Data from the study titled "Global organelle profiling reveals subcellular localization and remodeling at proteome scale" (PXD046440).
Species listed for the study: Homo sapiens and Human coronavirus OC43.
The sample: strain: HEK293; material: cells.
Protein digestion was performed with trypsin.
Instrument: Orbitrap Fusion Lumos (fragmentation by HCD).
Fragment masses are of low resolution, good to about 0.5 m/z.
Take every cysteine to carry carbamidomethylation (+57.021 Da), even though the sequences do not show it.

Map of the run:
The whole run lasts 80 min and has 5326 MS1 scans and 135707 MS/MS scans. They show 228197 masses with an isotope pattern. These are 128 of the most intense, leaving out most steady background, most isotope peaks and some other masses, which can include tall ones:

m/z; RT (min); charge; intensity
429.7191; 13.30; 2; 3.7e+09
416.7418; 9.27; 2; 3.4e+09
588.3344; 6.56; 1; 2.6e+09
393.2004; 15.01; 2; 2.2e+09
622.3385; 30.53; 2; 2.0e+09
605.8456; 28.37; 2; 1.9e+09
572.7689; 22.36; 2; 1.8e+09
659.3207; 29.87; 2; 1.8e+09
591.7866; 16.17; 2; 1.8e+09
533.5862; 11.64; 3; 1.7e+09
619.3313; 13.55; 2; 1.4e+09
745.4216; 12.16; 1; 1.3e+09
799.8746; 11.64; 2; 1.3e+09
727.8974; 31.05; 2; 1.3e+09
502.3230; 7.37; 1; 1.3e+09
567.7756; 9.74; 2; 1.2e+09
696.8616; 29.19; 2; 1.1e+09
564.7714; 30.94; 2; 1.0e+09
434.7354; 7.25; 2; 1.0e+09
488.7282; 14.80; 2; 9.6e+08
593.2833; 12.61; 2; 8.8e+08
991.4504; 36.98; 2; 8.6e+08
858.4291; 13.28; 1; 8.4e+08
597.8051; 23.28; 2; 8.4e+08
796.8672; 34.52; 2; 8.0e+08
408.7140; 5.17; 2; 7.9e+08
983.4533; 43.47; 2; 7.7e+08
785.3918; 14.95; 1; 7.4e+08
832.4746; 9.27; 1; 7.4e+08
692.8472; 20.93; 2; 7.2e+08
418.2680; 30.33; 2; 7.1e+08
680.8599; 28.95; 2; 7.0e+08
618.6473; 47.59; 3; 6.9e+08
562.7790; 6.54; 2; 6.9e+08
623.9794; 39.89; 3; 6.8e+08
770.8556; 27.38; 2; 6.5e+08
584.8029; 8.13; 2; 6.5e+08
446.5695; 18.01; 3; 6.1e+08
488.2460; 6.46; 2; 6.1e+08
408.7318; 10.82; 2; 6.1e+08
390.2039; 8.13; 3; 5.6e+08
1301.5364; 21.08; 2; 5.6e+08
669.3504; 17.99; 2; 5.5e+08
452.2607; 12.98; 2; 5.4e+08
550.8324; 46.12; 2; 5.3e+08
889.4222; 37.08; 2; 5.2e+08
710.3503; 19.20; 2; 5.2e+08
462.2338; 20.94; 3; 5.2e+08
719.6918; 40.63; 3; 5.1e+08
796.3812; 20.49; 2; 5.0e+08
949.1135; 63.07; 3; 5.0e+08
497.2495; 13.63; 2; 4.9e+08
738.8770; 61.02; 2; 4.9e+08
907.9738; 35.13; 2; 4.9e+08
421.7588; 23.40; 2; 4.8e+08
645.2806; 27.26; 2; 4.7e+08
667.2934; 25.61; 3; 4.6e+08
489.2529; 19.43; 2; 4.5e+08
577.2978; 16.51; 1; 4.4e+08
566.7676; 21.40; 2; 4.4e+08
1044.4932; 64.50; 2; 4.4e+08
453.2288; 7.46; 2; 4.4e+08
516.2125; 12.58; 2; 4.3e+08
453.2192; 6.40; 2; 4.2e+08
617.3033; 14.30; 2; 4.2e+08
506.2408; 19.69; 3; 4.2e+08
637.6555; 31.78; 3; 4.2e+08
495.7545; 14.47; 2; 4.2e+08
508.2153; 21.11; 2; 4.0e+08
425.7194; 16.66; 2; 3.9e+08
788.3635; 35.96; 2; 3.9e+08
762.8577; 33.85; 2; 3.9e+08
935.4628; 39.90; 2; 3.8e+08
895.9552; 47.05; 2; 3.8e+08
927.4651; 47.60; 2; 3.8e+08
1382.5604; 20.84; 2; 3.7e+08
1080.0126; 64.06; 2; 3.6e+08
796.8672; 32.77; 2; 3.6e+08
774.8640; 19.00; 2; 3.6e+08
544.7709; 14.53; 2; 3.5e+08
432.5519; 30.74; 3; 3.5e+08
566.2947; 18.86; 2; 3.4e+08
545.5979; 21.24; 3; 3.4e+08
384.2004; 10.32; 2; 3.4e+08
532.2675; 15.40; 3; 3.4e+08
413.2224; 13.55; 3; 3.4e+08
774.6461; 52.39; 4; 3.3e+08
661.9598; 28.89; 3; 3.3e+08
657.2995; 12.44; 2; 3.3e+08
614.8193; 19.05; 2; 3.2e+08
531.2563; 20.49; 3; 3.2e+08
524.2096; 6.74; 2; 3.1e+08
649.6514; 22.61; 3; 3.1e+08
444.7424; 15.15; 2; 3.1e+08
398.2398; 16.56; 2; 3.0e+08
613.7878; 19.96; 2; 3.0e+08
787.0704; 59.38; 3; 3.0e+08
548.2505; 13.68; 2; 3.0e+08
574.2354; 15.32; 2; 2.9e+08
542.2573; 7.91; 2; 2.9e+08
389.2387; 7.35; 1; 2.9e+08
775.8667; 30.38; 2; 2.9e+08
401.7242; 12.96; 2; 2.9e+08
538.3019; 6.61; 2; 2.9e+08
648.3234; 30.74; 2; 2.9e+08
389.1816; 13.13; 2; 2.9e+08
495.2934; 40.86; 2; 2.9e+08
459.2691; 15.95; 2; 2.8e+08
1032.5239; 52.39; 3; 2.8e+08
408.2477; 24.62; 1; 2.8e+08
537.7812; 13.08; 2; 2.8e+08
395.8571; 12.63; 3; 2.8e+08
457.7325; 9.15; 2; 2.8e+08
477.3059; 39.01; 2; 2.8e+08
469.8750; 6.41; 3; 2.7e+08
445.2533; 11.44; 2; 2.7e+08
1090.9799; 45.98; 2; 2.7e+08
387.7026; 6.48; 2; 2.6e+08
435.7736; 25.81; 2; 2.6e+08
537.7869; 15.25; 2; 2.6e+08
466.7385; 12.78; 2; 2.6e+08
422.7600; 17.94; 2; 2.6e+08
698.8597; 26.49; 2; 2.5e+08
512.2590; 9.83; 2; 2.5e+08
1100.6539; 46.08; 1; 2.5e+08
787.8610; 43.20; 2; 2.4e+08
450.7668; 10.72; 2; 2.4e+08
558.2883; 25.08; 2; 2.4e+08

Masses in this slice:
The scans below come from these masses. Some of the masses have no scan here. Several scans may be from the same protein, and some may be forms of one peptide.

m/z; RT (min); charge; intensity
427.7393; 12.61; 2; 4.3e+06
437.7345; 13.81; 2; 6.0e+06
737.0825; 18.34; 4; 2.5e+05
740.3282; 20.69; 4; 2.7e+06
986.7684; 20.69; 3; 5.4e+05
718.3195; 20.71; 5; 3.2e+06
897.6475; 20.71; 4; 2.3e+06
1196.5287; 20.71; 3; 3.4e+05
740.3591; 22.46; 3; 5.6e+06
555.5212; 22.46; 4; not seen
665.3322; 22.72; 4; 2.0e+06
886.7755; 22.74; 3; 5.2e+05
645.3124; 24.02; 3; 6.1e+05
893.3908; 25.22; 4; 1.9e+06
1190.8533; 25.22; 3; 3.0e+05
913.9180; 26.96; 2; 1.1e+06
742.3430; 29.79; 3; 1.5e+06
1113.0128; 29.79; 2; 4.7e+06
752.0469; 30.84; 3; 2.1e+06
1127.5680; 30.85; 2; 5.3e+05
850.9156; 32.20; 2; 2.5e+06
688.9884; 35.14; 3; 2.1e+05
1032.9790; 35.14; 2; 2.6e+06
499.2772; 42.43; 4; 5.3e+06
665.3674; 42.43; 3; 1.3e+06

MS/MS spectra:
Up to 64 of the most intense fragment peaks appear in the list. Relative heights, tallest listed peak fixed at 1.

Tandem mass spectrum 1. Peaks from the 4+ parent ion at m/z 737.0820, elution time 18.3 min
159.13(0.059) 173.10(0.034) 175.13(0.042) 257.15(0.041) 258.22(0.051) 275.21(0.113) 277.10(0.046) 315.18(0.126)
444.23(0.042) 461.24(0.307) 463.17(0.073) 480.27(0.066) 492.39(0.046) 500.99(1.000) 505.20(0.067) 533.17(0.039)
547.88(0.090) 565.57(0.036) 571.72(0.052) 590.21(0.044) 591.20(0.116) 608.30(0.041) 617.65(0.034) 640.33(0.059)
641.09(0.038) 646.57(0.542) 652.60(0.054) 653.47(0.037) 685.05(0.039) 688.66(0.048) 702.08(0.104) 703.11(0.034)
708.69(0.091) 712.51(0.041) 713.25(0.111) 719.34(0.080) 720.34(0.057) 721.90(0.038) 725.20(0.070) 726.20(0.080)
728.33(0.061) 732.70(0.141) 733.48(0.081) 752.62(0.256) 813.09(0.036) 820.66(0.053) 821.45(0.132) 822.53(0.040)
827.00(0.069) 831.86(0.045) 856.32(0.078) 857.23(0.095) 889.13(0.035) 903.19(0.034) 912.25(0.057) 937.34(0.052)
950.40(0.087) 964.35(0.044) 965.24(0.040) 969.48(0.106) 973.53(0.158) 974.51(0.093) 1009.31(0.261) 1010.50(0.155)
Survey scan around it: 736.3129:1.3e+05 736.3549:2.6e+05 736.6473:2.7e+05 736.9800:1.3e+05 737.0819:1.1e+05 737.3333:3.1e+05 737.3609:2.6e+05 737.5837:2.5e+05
Best hit: PPDASHCEDPQAHTVTSDPVRDTQER (secure, 99%)
Annotation:
175.13 → y1
533.17 → y4
500.99 → y8(2+)
702.08 → y12(2+)
752.62 → y13(2+)
547.88 → y14(3+)
969.48 → y17(2+)
646.57 → y17(3+)
950.40 → y25(3+)
1009.31 → b9
973.53 → b18(2+)
713.25 → b13-NH3(2+) or b13-H2O(2+)
732.70 → precursor-H2O(4+)
1010.50 → b9 isotope

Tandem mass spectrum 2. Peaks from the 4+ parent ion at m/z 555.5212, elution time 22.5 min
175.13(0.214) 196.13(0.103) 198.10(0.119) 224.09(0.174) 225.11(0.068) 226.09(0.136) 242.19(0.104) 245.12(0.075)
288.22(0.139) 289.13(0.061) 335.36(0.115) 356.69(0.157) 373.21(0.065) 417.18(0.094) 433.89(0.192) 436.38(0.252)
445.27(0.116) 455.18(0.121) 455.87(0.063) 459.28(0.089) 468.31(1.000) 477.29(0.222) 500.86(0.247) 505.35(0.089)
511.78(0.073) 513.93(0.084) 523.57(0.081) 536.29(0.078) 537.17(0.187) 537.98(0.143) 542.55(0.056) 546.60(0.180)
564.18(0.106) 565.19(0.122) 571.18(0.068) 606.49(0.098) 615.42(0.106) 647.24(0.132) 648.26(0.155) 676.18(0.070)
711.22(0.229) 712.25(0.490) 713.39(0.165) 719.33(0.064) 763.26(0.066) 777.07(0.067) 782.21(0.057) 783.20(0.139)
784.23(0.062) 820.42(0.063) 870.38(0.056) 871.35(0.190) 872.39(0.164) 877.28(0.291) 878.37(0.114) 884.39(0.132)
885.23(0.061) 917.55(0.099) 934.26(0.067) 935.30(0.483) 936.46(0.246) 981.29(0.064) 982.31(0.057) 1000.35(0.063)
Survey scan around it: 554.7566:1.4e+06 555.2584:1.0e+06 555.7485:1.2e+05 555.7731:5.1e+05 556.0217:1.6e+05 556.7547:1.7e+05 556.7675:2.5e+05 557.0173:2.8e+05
Best hit: ERFENSNIGTAGASDVHVTSK (secure, 99%)
Annotation:
571.18 → y5
1000.35 → y10
500.86 → y10(2+)
536.29 → y11(2+)
615.42 → y13(2+)
676.18 → b5
763.26 → b6
877.28 → b7
417.18 → y4-NH3
820.42 → y17-H2O(2+)
884.39 → b17-H2O(2+)
648.26 → a5
878.37 → b7 isotope

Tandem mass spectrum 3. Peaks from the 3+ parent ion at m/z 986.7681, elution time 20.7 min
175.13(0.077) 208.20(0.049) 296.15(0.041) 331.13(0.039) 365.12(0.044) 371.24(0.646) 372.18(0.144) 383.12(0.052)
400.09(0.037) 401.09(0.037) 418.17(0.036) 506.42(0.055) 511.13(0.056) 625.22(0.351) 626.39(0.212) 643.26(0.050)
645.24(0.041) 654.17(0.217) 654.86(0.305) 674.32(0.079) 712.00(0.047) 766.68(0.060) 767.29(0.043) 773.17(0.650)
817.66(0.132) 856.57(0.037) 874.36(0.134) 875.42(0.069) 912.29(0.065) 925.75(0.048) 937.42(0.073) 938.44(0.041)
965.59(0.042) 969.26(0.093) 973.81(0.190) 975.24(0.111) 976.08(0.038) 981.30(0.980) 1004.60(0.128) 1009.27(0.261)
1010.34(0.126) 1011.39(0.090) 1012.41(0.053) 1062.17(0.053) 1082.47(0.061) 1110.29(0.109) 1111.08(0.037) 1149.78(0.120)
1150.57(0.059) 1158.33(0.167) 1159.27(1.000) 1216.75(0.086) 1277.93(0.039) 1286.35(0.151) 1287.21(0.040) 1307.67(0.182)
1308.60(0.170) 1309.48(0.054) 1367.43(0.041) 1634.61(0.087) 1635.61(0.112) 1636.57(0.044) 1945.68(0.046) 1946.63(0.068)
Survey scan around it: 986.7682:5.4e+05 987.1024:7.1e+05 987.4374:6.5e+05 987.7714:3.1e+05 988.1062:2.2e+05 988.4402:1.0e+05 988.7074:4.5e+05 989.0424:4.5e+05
Best hit: QPSSQDPPDASHCEDPQAHTVTSDPVR (secure, 99%)
Annotation:
175.13 → y1
371.24 → y3
674.32 → y6
773.17 → y7
874.36 → y8
506.42 → y9(2+)
1082.47 → y10
1307.67 → y12
654.17 → y12(2+)
712.00 → y13(2+)
1158.33 → y21(2+)
400.09 → b4
643.26 → b6
1110.29 → b11
296.15 → b3-NH3
383.12 → b4-NH3
511.13 → b5-NH3
625.22 → b6-H2O
817.66 → b15-NH3(2+) or b15-H2O(2+)
1149.78 → y21-H2O(2+) or y21-NH3(2+)
372.18 → y3 isotope
875.42 → y8 isotope
1308.60 → y12 isotope

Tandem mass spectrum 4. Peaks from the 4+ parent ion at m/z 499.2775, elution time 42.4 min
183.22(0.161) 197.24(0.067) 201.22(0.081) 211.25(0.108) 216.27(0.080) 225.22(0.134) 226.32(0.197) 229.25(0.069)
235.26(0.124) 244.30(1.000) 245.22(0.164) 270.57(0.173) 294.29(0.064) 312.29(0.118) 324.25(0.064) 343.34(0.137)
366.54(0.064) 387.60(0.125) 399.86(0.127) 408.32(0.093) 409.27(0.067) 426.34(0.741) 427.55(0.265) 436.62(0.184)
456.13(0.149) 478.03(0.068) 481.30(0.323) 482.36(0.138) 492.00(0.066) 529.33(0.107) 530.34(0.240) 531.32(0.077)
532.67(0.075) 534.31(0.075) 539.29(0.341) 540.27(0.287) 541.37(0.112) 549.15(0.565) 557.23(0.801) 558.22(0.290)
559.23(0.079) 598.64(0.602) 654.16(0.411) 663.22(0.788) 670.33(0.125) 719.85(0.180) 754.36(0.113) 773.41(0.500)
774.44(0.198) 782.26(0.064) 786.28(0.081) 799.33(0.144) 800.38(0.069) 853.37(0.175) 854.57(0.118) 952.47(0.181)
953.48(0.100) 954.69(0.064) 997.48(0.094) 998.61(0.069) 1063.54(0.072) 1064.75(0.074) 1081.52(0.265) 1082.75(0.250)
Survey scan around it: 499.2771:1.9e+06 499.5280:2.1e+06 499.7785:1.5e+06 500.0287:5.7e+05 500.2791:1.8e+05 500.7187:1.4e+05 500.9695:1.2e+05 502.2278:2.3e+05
Best hit: PLTNMLEVVSHPHPVVPK (secure, 99%)
Annotation:
244.30 → y2
343.34 → y3
539.29 → y5
773.41 → y7
549.15 → y10(2+)
598.64 → y11(2+)
663.22 → y12(2+)
211.25 → b2
312.29 → b3
426.34 → b4
557.23 → b5
670.33 → b6
799.33 → b7
294.29 → b3-H2O
782.26 → b7-NH3
997.48 → y9 or b9
558.22 → b5 isotope
774.44 → y7 isotope
800.38 → b7 isotope

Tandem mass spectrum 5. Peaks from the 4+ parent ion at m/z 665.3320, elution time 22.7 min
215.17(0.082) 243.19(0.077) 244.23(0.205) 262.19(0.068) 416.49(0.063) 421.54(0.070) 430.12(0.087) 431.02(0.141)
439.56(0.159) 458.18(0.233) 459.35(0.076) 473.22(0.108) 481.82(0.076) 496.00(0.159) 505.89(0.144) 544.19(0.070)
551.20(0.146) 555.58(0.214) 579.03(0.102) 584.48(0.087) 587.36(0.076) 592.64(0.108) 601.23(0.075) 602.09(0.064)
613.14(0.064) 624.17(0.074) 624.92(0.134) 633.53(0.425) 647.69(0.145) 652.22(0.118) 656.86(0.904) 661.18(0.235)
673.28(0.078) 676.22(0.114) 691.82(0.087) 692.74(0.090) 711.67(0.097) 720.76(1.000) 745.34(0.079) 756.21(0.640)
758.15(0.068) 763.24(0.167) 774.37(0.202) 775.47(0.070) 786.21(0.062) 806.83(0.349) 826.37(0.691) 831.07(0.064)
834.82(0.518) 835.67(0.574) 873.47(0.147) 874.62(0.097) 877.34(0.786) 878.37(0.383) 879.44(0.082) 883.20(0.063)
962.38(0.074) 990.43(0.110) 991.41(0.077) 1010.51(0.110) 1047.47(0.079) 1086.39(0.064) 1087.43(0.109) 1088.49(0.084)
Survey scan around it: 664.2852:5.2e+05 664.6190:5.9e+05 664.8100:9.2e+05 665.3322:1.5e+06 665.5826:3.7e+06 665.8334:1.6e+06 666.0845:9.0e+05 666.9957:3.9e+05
Relative to scan 2, this peptide measures about 439.24 Da heavier. Recurring here: scan 2's b5, b6 and b7. Shifted by that mass, divided by the ion's charge: that scan's y5 to 1010.51 (y9 here), y10(2+) to 720.76 (y14(2+) here), y11(2+) to 756.21 (y15(2+) here), y13(2+) to 834.82 (y17(2+) here).
Best hit: ERFENSNIGTAGASDVHVTSKPVDK (secure, 99%)
Annotation:
262.19 → y2
458.18 → y4
673.28 → y6
774.37 → y7
873.47 → y8
1010.51 → y9
505.89 → y9(2+)
720.76 → y14(2+)
756.21 → y15(2+)
806.83 → y16(2+)
834.82 → y17(2+)
676.22 → b5
763.24 → b6
877.34 → b7
990.43 → b8
496.00 → b8(2+)
1047.47 → b9
544.19 → b4-H2O
745.34 → b6-H2O
962.38 → a8
691.82 → y13(2+) or b20(3+)
459.35 → y4 isotope
874.62 → y8 isotope
878.37 → b7 isotope
991.41 → b8 isotope

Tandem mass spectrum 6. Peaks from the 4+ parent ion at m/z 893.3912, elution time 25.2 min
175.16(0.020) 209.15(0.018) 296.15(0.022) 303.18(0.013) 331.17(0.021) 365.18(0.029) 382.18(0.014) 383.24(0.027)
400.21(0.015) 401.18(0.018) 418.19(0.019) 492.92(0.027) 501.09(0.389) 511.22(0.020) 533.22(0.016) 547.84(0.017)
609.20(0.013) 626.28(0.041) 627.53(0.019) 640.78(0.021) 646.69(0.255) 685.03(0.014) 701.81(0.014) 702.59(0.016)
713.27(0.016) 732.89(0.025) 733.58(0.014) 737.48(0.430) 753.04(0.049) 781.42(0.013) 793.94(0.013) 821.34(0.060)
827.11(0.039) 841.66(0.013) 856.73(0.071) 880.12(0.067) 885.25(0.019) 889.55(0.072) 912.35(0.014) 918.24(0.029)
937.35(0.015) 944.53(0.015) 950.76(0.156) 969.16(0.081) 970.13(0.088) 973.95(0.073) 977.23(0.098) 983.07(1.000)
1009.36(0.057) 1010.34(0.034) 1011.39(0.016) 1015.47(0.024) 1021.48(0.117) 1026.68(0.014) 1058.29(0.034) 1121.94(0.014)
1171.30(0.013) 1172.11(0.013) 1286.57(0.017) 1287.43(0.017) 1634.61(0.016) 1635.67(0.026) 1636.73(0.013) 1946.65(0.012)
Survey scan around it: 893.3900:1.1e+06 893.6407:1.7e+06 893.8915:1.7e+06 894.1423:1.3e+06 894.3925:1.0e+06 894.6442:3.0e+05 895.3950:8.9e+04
Compared with scan 1, this peptide measures about 625.24 Da heavier. The peaks in common include scan 1's y1, y8(2+), y17(2+) and y17(3+).
Best hit: [Gln->pyro-Glu]-QPSSQDPPDASHCEDPQAHTVTSDPVRDTQER (secure, 99%)
Annotation:
175.16 → y1
501.09 → y8(2+)
856.73 → y15(2+)
969.16 → y17(2+)
646.69 → y17(3+)
296.15 → b3
383.24 → b4
626.28 → b6
365.18 → b4-H2O

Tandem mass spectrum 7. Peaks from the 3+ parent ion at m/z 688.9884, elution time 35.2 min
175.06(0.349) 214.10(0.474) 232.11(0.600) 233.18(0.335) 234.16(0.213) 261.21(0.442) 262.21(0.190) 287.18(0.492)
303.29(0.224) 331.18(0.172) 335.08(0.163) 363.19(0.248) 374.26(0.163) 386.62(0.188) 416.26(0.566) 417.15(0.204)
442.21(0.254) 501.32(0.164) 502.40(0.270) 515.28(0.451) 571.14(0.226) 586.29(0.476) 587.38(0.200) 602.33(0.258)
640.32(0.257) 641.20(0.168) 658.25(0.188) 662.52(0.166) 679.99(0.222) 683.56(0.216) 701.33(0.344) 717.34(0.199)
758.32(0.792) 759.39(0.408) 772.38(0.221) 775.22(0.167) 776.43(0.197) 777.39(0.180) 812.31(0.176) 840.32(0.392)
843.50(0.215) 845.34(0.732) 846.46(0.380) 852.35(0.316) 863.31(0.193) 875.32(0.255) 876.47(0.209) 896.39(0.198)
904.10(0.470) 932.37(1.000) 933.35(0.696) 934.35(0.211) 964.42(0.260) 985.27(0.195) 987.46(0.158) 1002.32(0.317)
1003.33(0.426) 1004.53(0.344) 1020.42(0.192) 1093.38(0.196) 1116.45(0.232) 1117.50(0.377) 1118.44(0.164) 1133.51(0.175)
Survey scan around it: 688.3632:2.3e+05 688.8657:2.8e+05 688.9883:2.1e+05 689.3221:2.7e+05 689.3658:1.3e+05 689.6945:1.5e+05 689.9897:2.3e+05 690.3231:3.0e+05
Best hit: SSGMPTDQESLSSGDAVLQR (secure, 99%)
Annotation:
416.26 → y3
515.28 → y4
586.29 → y5
701.33 → y6
758.32 → y7
845.34 → y8
932.37 → y9
852.35 → y16(2+)
232.11 → b3
363.19 → b4
1020.42 → b10
1133.51 → b11
442.21 → b5-H2O
658.25 → b7-H2O
335.08 → a4
175.06 → y1 or b2
417.15 → y3 isotope
587.38 → y5 isotope
759.39 → y7 isotope
846.46 → y8 isotope

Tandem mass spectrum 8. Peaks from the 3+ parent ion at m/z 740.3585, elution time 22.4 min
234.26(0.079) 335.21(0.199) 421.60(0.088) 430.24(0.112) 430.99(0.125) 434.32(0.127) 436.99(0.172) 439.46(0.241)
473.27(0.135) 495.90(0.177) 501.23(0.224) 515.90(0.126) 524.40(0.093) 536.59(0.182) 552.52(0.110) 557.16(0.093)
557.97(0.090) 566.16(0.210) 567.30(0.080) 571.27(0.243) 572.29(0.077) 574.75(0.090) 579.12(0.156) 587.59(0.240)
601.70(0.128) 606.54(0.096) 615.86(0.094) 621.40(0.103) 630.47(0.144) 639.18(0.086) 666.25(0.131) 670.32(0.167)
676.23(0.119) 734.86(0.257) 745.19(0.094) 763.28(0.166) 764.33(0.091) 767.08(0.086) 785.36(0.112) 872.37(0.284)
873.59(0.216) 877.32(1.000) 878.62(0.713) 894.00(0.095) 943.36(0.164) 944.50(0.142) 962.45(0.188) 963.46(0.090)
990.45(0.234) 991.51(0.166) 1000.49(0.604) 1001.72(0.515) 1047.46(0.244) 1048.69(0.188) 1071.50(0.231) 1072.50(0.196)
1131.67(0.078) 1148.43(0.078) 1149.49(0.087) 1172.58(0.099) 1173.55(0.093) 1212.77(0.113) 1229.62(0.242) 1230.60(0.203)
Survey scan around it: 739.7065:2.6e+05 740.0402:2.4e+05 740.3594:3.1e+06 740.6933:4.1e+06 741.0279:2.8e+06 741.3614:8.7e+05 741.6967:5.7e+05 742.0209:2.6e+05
The same neutral mass as scan 2, at another charge and at about the same time. Shared peaks include scan 2's b5, b6, b7, y5, y10, y10(2+) and y11(2+).
Best hit: ERFENSNIGTAGASDVHVTSK (secure, 98%)
Annotation:
234.26 → y2
335.21 → y3
434.32 → y4
571.27 → y5
670.32 → y6
785.36 → y7
872.37 → y8
943.36 → y9
1000.49 → y10
501.23 → y10(2+)
1071.50 → y11
536.59 → y11(2+)
1172.58 → y12
1229.62 → y13
676.23 → b5
763.28 → b6
877.32 → b7
439.46 → b7(2+)
990.45 → b8
495.90 → b8(2+)
1047.46 → b9
524.40 → b9(2+)
1148.43 → b10
574.75 → b10(2+)
962.45 → a8
572.29 → y5 isotope
764.33 → b6 isotope
991.51 → b8 isotope
1072.50 → y11 isotope
1230.60 → y13 isotope

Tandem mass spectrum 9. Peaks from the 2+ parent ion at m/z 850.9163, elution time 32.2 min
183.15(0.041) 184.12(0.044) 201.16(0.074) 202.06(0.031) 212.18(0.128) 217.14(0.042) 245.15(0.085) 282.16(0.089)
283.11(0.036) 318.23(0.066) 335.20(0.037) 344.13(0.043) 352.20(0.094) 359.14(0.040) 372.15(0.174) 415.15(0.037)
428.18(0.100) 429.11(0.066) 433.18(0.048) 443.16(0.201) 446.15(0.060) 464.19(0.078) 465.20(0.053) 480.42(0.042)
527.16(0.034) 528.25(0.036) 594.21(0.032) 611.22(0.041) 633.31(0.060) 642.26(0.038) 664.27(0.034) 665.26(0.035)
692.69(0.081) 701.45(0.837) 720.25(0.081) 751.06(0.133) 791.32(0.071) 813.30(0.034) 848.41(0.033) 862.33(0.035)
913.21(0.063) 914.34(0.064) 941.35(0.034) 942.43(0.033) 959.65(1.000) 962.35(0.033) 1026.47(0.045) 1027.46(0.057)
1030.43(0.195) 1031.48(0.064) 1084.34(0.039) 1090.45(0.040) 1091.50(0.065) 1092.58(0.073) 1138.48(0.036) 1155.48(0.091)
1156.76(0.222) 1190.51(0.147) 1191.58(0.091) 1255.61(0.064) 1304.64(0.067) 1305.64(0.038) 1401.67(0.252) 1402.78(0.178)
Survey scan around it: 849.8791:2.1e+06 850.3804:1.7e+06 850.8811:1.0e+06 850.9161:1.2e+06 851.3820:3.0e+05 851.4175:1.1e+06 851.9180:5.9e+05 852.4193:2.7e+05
Best hit: ISVPNCAPAASSLDGNK (secure, 99%)
Annotation:
318.23 → y3
433.18 → y4
633.31 → y6
720.25 → y7
791.32 → y8
862.33 → y9
959.65 → y10
480.42 → y10(2+)
1030.43 → y11
1190.51 → y12
1304.64 → y13
1401.67 → y14
701.45 → y14(2+)
751.06 → y15(2+)
201.16 → b2
1155.48 → b12
415.15 → y4-H2O
528.25 → y5-H2O
941.35 → y10-H2O
183.15 → b2-H2O
282.16 → b3-H2O
1138.48 → b12-NH3
1031.48 → y11 isotope
1191.58 → y12 isotope
1305.64 → y13 isotope
1402.78 → y14 isotope

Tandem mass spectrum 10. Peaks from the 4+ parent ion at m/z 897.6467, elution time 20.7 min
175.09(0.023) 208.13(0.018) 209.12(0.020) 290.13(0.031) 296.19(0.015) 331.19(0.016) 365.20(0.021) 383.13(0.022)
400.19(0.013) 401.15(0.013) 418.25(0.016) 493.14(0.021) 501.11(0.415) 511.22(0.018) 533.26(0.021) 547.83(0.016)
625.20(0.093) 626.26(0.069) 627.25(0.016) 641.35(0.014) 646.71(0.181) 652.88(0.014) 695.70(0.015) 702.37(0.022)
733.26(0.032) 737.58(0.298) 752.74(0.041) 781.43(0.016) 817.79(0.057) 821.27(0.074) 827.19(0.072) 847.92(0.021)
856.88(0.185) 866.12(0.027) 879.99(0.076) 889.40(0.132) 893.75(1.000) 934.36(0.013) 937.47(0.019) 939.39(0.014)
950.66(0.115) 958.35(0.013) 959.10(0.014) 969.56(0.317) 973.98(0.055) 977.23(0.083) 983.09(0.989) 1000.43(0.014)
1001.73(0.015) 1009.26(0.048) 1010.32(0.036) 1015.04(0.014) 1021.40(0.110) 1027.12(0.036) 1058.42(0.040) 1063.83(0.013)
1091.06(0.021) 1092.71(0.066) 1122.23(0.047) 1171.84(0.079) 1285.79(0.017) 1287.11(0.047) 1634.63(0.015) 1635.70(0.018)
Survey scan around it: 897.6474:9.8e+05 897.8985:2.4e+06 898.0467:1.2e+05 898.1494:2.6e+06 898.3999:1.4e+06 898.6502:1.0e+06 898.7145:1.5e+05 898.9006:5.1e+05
Compared with scan 6, this peptide measures about 17.02 Da heavier. Recurring here: that scan's y1, y8(2+), y15(2+) and y17(3+).
Best hit: QPSSQDPPDASHCEDPQAHTVTSDPVRDTQER (probable, 90%)
Annotation:
175.09 → y1
533.26 → y4
501.11 → y8(2+)
856.88 → y15(2+)
646.71 → y17(3+)
1091.06 → y19(2+)
209.12 → b2-NH3
383.13 → b4-NH3
625.20 → b6-H2O

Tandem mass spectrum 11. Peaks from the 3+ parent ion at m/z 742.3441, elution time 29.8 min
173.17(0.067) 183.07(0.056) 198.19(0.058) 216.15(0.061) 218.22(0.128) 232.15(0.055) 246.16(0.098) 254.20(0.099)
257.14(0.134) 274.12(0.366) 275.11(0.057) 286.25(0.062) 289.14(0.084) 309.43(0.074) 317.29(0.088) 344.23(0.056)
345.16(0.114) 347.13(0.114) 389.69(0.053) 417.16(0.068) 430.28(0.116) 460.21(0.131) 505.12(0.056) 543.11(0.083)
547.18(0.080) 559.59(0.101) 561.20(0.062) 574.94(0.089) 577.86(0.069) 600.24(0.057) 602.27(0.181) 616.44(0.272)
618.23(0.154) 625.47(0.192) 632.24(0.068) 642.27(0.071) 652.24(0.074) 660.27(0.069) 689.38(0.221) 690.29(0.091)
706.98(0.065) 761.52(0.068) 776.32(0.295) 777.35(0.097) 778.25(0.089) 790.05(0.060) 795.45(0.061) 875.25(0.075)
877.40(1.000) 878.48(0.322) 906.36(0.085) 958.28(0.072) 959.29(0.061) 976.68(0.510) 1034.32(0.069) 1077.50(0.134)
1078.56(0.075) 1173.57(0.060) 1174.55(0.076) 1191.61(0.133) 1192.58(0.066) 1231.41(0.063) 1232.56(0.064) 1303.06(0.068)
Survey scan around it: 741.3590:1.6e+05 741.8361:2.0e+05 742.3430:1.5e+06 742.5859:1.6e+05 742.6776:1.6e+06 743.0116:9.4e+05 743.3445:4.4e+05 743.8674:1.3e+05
Best hit: LCADSACQQNTVTSSGDLVAK (secure, 99%)
Annotation:
218.22 → y2
317.29 → y3
430.28 → y4
602.27 → y6
689.38 → y7
776.32 → y8
877.40 → y9
1077.50 → y11
1191.61 → y12
660.27 → y13(2+)
976.68 → y19(2+)
274.12 → b2
345.16 → b3
460.21 → b4
547.18 → b5
618.23 → b6
906.36 → b8
1034.32 → b9
574.94 → b10(2+)
625.47 → b11(2+)
1173.57 → y12-H2O
1174.55 → y12-NH3
795.45 → y15-H2O(2+)
600.24 → b6-H2O
616.44 → b11-H2O(2+)
246.16 → a2
690.29 → y7 isotope
777.35 → y8 isotope
878.48 → y9 isotope
1078.56 → y11 isotope
1192.58 → y12 isotope

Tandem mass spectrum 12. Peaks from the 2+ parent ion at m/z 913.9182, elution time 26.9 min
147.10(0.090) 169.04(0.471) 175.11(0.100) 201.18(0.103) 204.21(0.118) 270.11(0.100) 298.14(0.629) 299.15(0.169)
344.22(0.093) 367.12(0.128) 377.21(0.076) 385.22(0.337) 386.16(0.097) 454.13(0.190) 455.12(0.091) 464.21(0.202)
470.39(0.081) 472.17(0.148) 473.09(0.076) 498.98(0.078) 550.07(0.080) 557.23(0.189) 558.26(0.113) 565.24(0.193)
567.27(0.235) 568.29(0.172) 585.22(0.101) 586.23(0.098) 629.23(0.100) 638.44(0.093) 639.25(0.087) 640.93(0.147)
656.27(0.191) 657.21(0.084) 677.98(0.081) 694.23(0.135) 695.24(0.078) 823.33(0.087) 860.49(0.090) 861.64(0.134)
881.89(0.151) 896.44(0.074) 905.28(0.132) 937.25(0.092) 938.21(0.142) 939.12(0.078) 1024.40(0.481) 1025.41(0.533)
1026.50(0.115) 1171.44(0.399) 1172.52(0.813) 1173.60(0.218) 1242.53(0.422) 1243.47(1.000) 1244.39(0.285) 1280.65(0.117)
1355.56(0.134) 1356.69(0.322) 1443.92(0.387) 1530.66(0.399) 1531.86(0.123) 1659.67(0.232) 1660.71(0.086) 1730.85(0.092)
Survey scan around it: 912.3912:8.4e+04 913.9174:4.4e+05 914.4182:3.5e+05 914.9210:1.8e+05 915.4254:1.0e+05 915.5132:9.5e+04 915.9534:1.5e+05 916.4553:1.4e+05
Best hit: PAESSLAFSNEETSTEK (secure, 99%)
Annotation:
147.10 → y1
377.21 → y3
464.21 → y4
565.24 → y5
694.23 → y6
823.33 → y7
937.25 → y8
1024.40 → y9
1171.44 → y10
1242.53 → y11
1355.56 → y12
169.04 → b2
298.14 → b3
385.22 → b4
472.17 → b5
585.22 → b6
656.27 → b7
367.12 → b4-H2O
454.13 → b5-H2O
567.27 → b6-H2O
270.11 → a3
557.23 → a6
386.16 → b4 isotope
657.21 → b7 isotope
695.24 → y6 isotope

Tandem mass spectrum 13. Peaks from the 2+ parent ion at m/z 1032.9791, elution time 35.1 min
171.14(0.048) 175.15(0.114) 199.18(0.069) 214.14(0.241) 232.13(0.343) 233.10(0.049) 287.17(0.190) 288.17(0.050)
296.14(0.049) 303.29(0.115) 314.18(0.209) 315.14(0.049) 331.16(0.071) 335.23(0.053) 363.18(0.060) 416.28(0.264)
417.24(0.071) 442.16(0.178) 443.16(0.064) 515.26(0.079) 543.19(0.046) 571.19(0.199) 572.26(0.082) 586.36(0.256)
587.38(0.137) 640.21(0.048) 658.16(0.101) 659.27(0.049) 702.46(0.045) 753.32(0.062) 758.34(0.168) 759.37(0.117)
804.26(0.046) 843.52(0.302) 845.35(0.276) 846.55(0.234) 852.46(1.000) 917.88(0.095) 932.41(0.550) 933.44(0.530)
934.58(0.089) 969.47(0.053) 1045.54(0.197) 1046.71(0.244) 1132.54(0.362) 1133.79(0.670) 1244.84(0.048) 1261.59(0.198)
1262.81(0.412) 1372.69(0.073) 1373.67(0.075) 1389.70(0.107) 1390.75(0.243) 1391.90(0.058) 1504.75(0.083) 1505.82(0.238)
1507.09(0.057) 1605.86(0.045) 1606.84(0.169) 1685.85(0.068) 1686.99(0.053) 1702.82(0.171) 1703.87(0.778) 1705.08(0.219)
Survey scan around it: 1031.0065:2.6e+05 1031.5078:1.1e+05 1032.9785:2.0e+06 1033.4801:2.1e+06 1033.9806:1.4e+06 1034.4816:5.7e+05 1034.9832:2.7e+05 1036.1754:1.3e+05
The same neutral mass as scan 7, in a different charge state and at about the same time. Shared peaks include that scan's b3, b4, y3, y4, y5, y7, y8 and y9.
Best hit: SSGMPTDQESLSSGDAVLQR (secure, 99%)
Annotation:
303.29 → y2
416.28 → y3
515.26 → y4
586.36 → y5
758.34 → y7
845.35 → y8
932.41 → y9
1045.54 → y10
1132.54 → y11
1261.59 → y12
1389.70 → y13
1504.75 → y14
753.32 → y14(2+)
1605.86 → y15
1702.82 → y16
917.88 → y17(2+)
232.13 → b3
363.18 → b4
804.26 → b8
1372.69 → y13-NH3
1685.85 → y16-NH3
214.14 → b3-H2O
442.16 → b5-H2O
543.19 → b6-H2O
658.16 → b7-H2O
335.23 → a4
175.15 → y1 or b2
417.24 → y3 isotope
1373.67 → y13-NH3 isotope
1686.99 → y16-NH3 isotope

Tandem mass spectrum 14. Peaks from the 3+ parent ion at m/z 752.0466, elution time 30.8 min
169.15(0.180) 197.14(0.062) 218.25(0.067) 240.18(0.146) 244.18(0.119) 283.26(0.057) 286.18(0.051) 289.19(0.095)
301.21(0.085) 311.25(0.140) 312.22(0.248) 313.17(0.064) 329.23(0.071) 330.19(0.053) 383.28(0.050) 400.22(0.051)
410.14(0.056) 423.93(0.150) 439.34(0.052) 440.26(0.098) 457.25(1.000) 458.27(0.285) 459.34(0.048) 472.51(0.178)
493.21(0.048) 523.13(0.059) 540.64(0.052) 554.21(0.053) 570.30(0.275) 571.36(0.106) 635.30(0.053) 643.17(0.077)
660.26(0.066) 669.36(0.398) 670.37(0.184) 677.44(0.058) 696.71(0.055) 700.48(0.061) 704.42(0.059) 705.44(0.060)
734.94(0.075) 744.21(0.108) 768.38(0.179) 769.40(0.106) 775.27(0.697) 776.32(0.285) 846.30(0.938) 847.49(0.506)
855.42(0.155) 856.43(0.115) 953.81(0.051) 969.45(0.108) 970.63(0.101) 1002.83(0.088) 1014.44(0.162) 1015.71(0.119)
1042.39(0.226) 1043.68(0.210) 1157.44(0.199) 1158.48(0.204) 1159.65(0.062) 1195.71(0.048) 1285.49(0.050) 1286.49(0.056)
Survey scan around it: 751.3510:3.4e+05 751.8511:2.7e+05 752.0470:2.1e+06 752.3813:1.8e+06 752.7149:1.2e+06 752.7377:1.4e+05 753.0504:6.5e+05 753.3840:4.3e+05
Best hit: SREESADAPVDQNSVVIPAAAK (secure, 99%)
Annotation:
289.19 → y3
457.25 → y5
570.30 → y6
669.36 → y7
768.38 → y8
855.42 → y9
969.45 → y10
244.18 → b2
660.26 → b6
775.27 → b7
846.30 → b8
423.93 → b8(2+)
1042.39 → b10
1157.44 → b11
1285.49 → b12
700.48 → b13(2+)
744.21 → b14(2+)
440.26 → y5-NH3
734.94 → b14-H2O(2+)
1014.44 → a10
458.27 → y5 isotope
571.36 → y6 isotope
670.37 → y7 isotope
769.40 → y8 isotope
776.32 → b7 isotope
847.49 → b8 isotope

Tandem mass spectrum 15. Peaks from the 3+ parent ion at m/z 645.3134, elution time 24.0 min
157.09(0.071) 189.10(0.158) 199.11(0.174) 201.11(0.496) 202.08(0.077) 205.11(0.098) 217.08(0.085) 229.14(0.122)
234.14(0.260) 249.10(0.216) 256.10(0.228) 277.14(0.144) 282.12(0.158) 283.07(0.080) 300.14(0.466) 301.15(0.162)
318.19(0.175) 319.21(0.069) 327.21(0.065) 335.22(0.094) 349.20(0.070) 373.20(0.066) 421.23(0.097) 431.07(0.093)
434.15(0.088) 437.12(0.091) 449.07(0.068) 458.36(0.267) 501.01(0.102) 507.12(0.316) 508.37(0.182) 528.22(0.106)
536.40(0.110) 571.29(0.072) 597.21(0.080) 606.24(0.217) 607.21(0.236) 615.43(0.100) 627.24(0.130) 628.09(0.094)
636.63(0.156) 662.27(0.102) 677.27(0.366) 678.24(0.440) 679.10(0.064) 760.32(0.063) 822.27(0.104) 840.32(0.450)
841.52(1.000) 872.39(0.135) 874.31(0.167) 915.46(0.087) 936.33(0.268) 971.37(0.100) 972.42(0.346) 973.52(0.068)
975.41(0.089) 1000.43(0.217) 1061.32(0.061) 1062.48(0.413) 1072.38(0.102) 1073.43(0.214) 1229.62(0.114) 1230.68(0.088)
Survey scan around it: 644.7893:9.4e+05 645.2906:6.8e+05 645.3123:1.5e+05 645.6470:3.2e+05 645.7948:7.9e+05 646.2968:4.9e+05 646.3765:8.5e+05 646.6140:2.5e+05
Against scan 8, the neutral mass is about 285.14 Da lighter. Recurring here: scan 8's y3, y4, y5, y8, y10, y10(2+), y11(2+) and y13.
Best hit: FENSNIGTAGASDVHVTSK (secure, 99%)
Annotation:
234.14 → y2
335.22 → y3
434.15 → y4
571.29 → y5
872.39 → y8
1000.43 → y10
501.01 → y10(2+)
536.40 → y11(2+)
1229.62 → y13
615.43 → y13(2+)
277.14 → b2
1062.48 → b11
217.08 → y2-NH3
318.19 → y3-NH3
373.20 → b3-H2O
249.10 → a2
677.27 → a6
1230.68 → y13 isotope

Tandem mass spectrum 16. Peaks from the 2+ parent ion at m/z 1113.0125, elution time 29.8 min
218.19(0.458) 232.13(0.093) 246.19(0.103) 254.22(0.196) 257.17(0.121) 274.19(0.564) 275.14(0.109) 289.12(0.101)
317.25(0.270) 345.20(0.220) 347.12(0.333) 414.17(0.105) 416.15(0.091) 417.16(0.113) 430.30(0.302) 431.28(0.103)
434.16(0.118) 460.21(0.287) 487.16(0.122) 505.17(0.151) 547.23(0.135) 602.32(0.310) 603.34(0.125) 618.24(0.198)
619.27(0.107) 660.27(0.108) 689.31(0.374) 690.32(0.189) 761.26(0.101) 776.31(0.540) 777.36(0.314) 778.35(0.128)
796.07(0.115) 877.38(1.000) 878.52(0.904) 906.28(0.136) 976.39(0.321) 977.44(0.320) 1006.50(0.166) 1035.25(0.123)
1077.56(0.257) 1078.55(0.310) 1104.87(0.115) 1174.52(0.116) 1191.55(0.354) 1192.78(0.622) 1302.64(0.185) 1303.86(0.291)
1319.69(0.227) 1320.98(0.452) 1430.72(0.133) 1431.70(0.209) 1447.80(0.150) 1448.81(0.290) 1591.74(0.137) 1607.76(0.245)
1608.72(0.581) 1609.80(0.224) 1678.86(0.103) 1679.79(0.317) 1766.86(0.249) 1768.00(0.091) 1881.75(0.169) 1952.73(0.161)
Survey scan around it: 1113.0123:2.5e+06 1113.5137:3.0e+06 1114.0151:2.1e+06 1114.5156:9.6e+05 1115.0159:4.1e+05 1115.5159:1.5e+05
The same neutral mass as scan 11, at another charge and at about the same time. Recurring here: scan 11's y4, y6, y7, y8, y9, y11, y12 and y13(2+).
Best hit: LCADSACQQNTVTSSGDLVAK (secure, 99%)
Annotation:
218.19 → y2
317.25 → y3
430.30 → y4
602.32 → y6
689.31 → y7
776.31 → y8
877.38 → y9
976.39 → y10
1077.56 → y11
1191.55 → y12
1319.69 → y13
660.27 → y13(2+)
1447.80 → y14
1607.76 → y15
1678.86 → y16
274.19 → b2
345.20 → b3
460.21 → b4
547.23 → b5
618.24 → b6
906.28 → b8
1174.52 → y12-NH3
1302.64 → y13-NH3
1430.72 → y14-NH3
1431.70 → b13-H2O
246.19 → a2
1006.50 → a9
1104.87 → precursor-NH3(2+)
431.28 → y4 isotope
603.34 → y6 isotope
619.27 → b6 isotope
690.32 → y7 isotope
777.36 → y8 isotope

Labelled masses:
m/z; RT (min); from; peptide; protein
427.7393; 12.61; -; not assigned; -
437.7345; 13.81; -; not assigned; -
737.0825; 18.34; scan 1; PPDASHCEDPQAHTVTSDPVRDTQER; AKAP13
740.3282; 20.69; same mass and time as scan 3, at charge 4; QPSSQDPPDASHCEDPQAHTVTSDPVR; AKAP13
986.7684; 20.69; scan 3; QPSSQDPPDASHCEDPQAHTVTSDPVR; AKAP13
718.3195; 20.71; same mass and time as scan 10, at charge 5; QPSSQDPPDASHCEDPQAHTVTSDPVRDTQER; AKAP13
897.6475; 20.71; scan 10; QPSSQDPPDASHCEDPQAHTVTSDPVRDTQER; AKAP13
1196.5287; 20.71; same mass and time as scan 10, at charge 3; QPSSQDPPDASHCEDPQAHTVTSDPVRDTQER; AKAP13
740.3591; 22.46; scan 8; ERFENSNIGTAGASDVHVTSK; AKAP13
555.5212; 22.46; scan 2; ERFENSNIGTAGASDVHVTSK; AKAP13
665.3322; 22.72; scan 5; ERFENSNIGTAGASDVHVTSKPVDK; AKAP13
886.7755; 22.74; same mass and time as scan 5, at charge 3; ERFENSNIGTAGASDVHVTSKPVDK; AKAP13
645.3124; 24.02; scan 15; FENSNIGTAGASDVHVTSK; AKAP13
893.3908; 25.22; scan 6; [Gln->pyro-Glu]-QPSSQDPPDASHCEDPQAHTVTSDPVRDTQER; AKAP13
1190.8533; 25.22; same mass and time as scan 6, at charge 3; [Gln->pyro-Glu]-QPSSQDPPDASHCEDPQAHTVTSDPVRDTQER; AKAP13
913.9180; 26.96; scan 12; PAESSLAFSNEETSTEK; AKAP13
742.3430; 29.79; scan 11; LCADSACQQNTVTSSGDLVAK; AKAP13
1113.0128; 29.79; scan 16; LCADSACQQNTVTSSGDLVAK; AKAP13
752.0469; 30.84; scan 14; SREESADAPVDQNSVVIPAAAK; AKAP13
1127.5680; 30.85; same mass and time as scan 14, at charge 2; SREESADAPVDQNSVVIPAAAK; AKAP13
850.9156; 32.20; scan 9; ISVPNCAPAASSLDGNK; AKAP13
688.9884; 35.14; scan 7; SSGMPTDQESLSSGDAVLQR; AKAP13
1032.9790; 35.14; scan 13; SSGMPTDQESLSSGDAVLQR; AKAP13
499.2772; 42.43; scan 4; PLTNMLEVVSHPHPVVPK; AKAP13
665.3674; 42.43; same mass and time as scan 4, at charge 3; PLTNMLEVVSHPHPVVPK; AKAP13

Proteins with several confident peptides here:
- Scans 1, 2, 3, 4, 5, 6, 7, 8, 9, 10, 11, 12, 13, 14, 15 and 16: 12 peptides of A-kinase anchor protein 13 (AKAP13, Q12802). These scans cover residues 429-448, 506-564, 573-594, 661-681, 697-728 and 751-768 of its 2813 residues.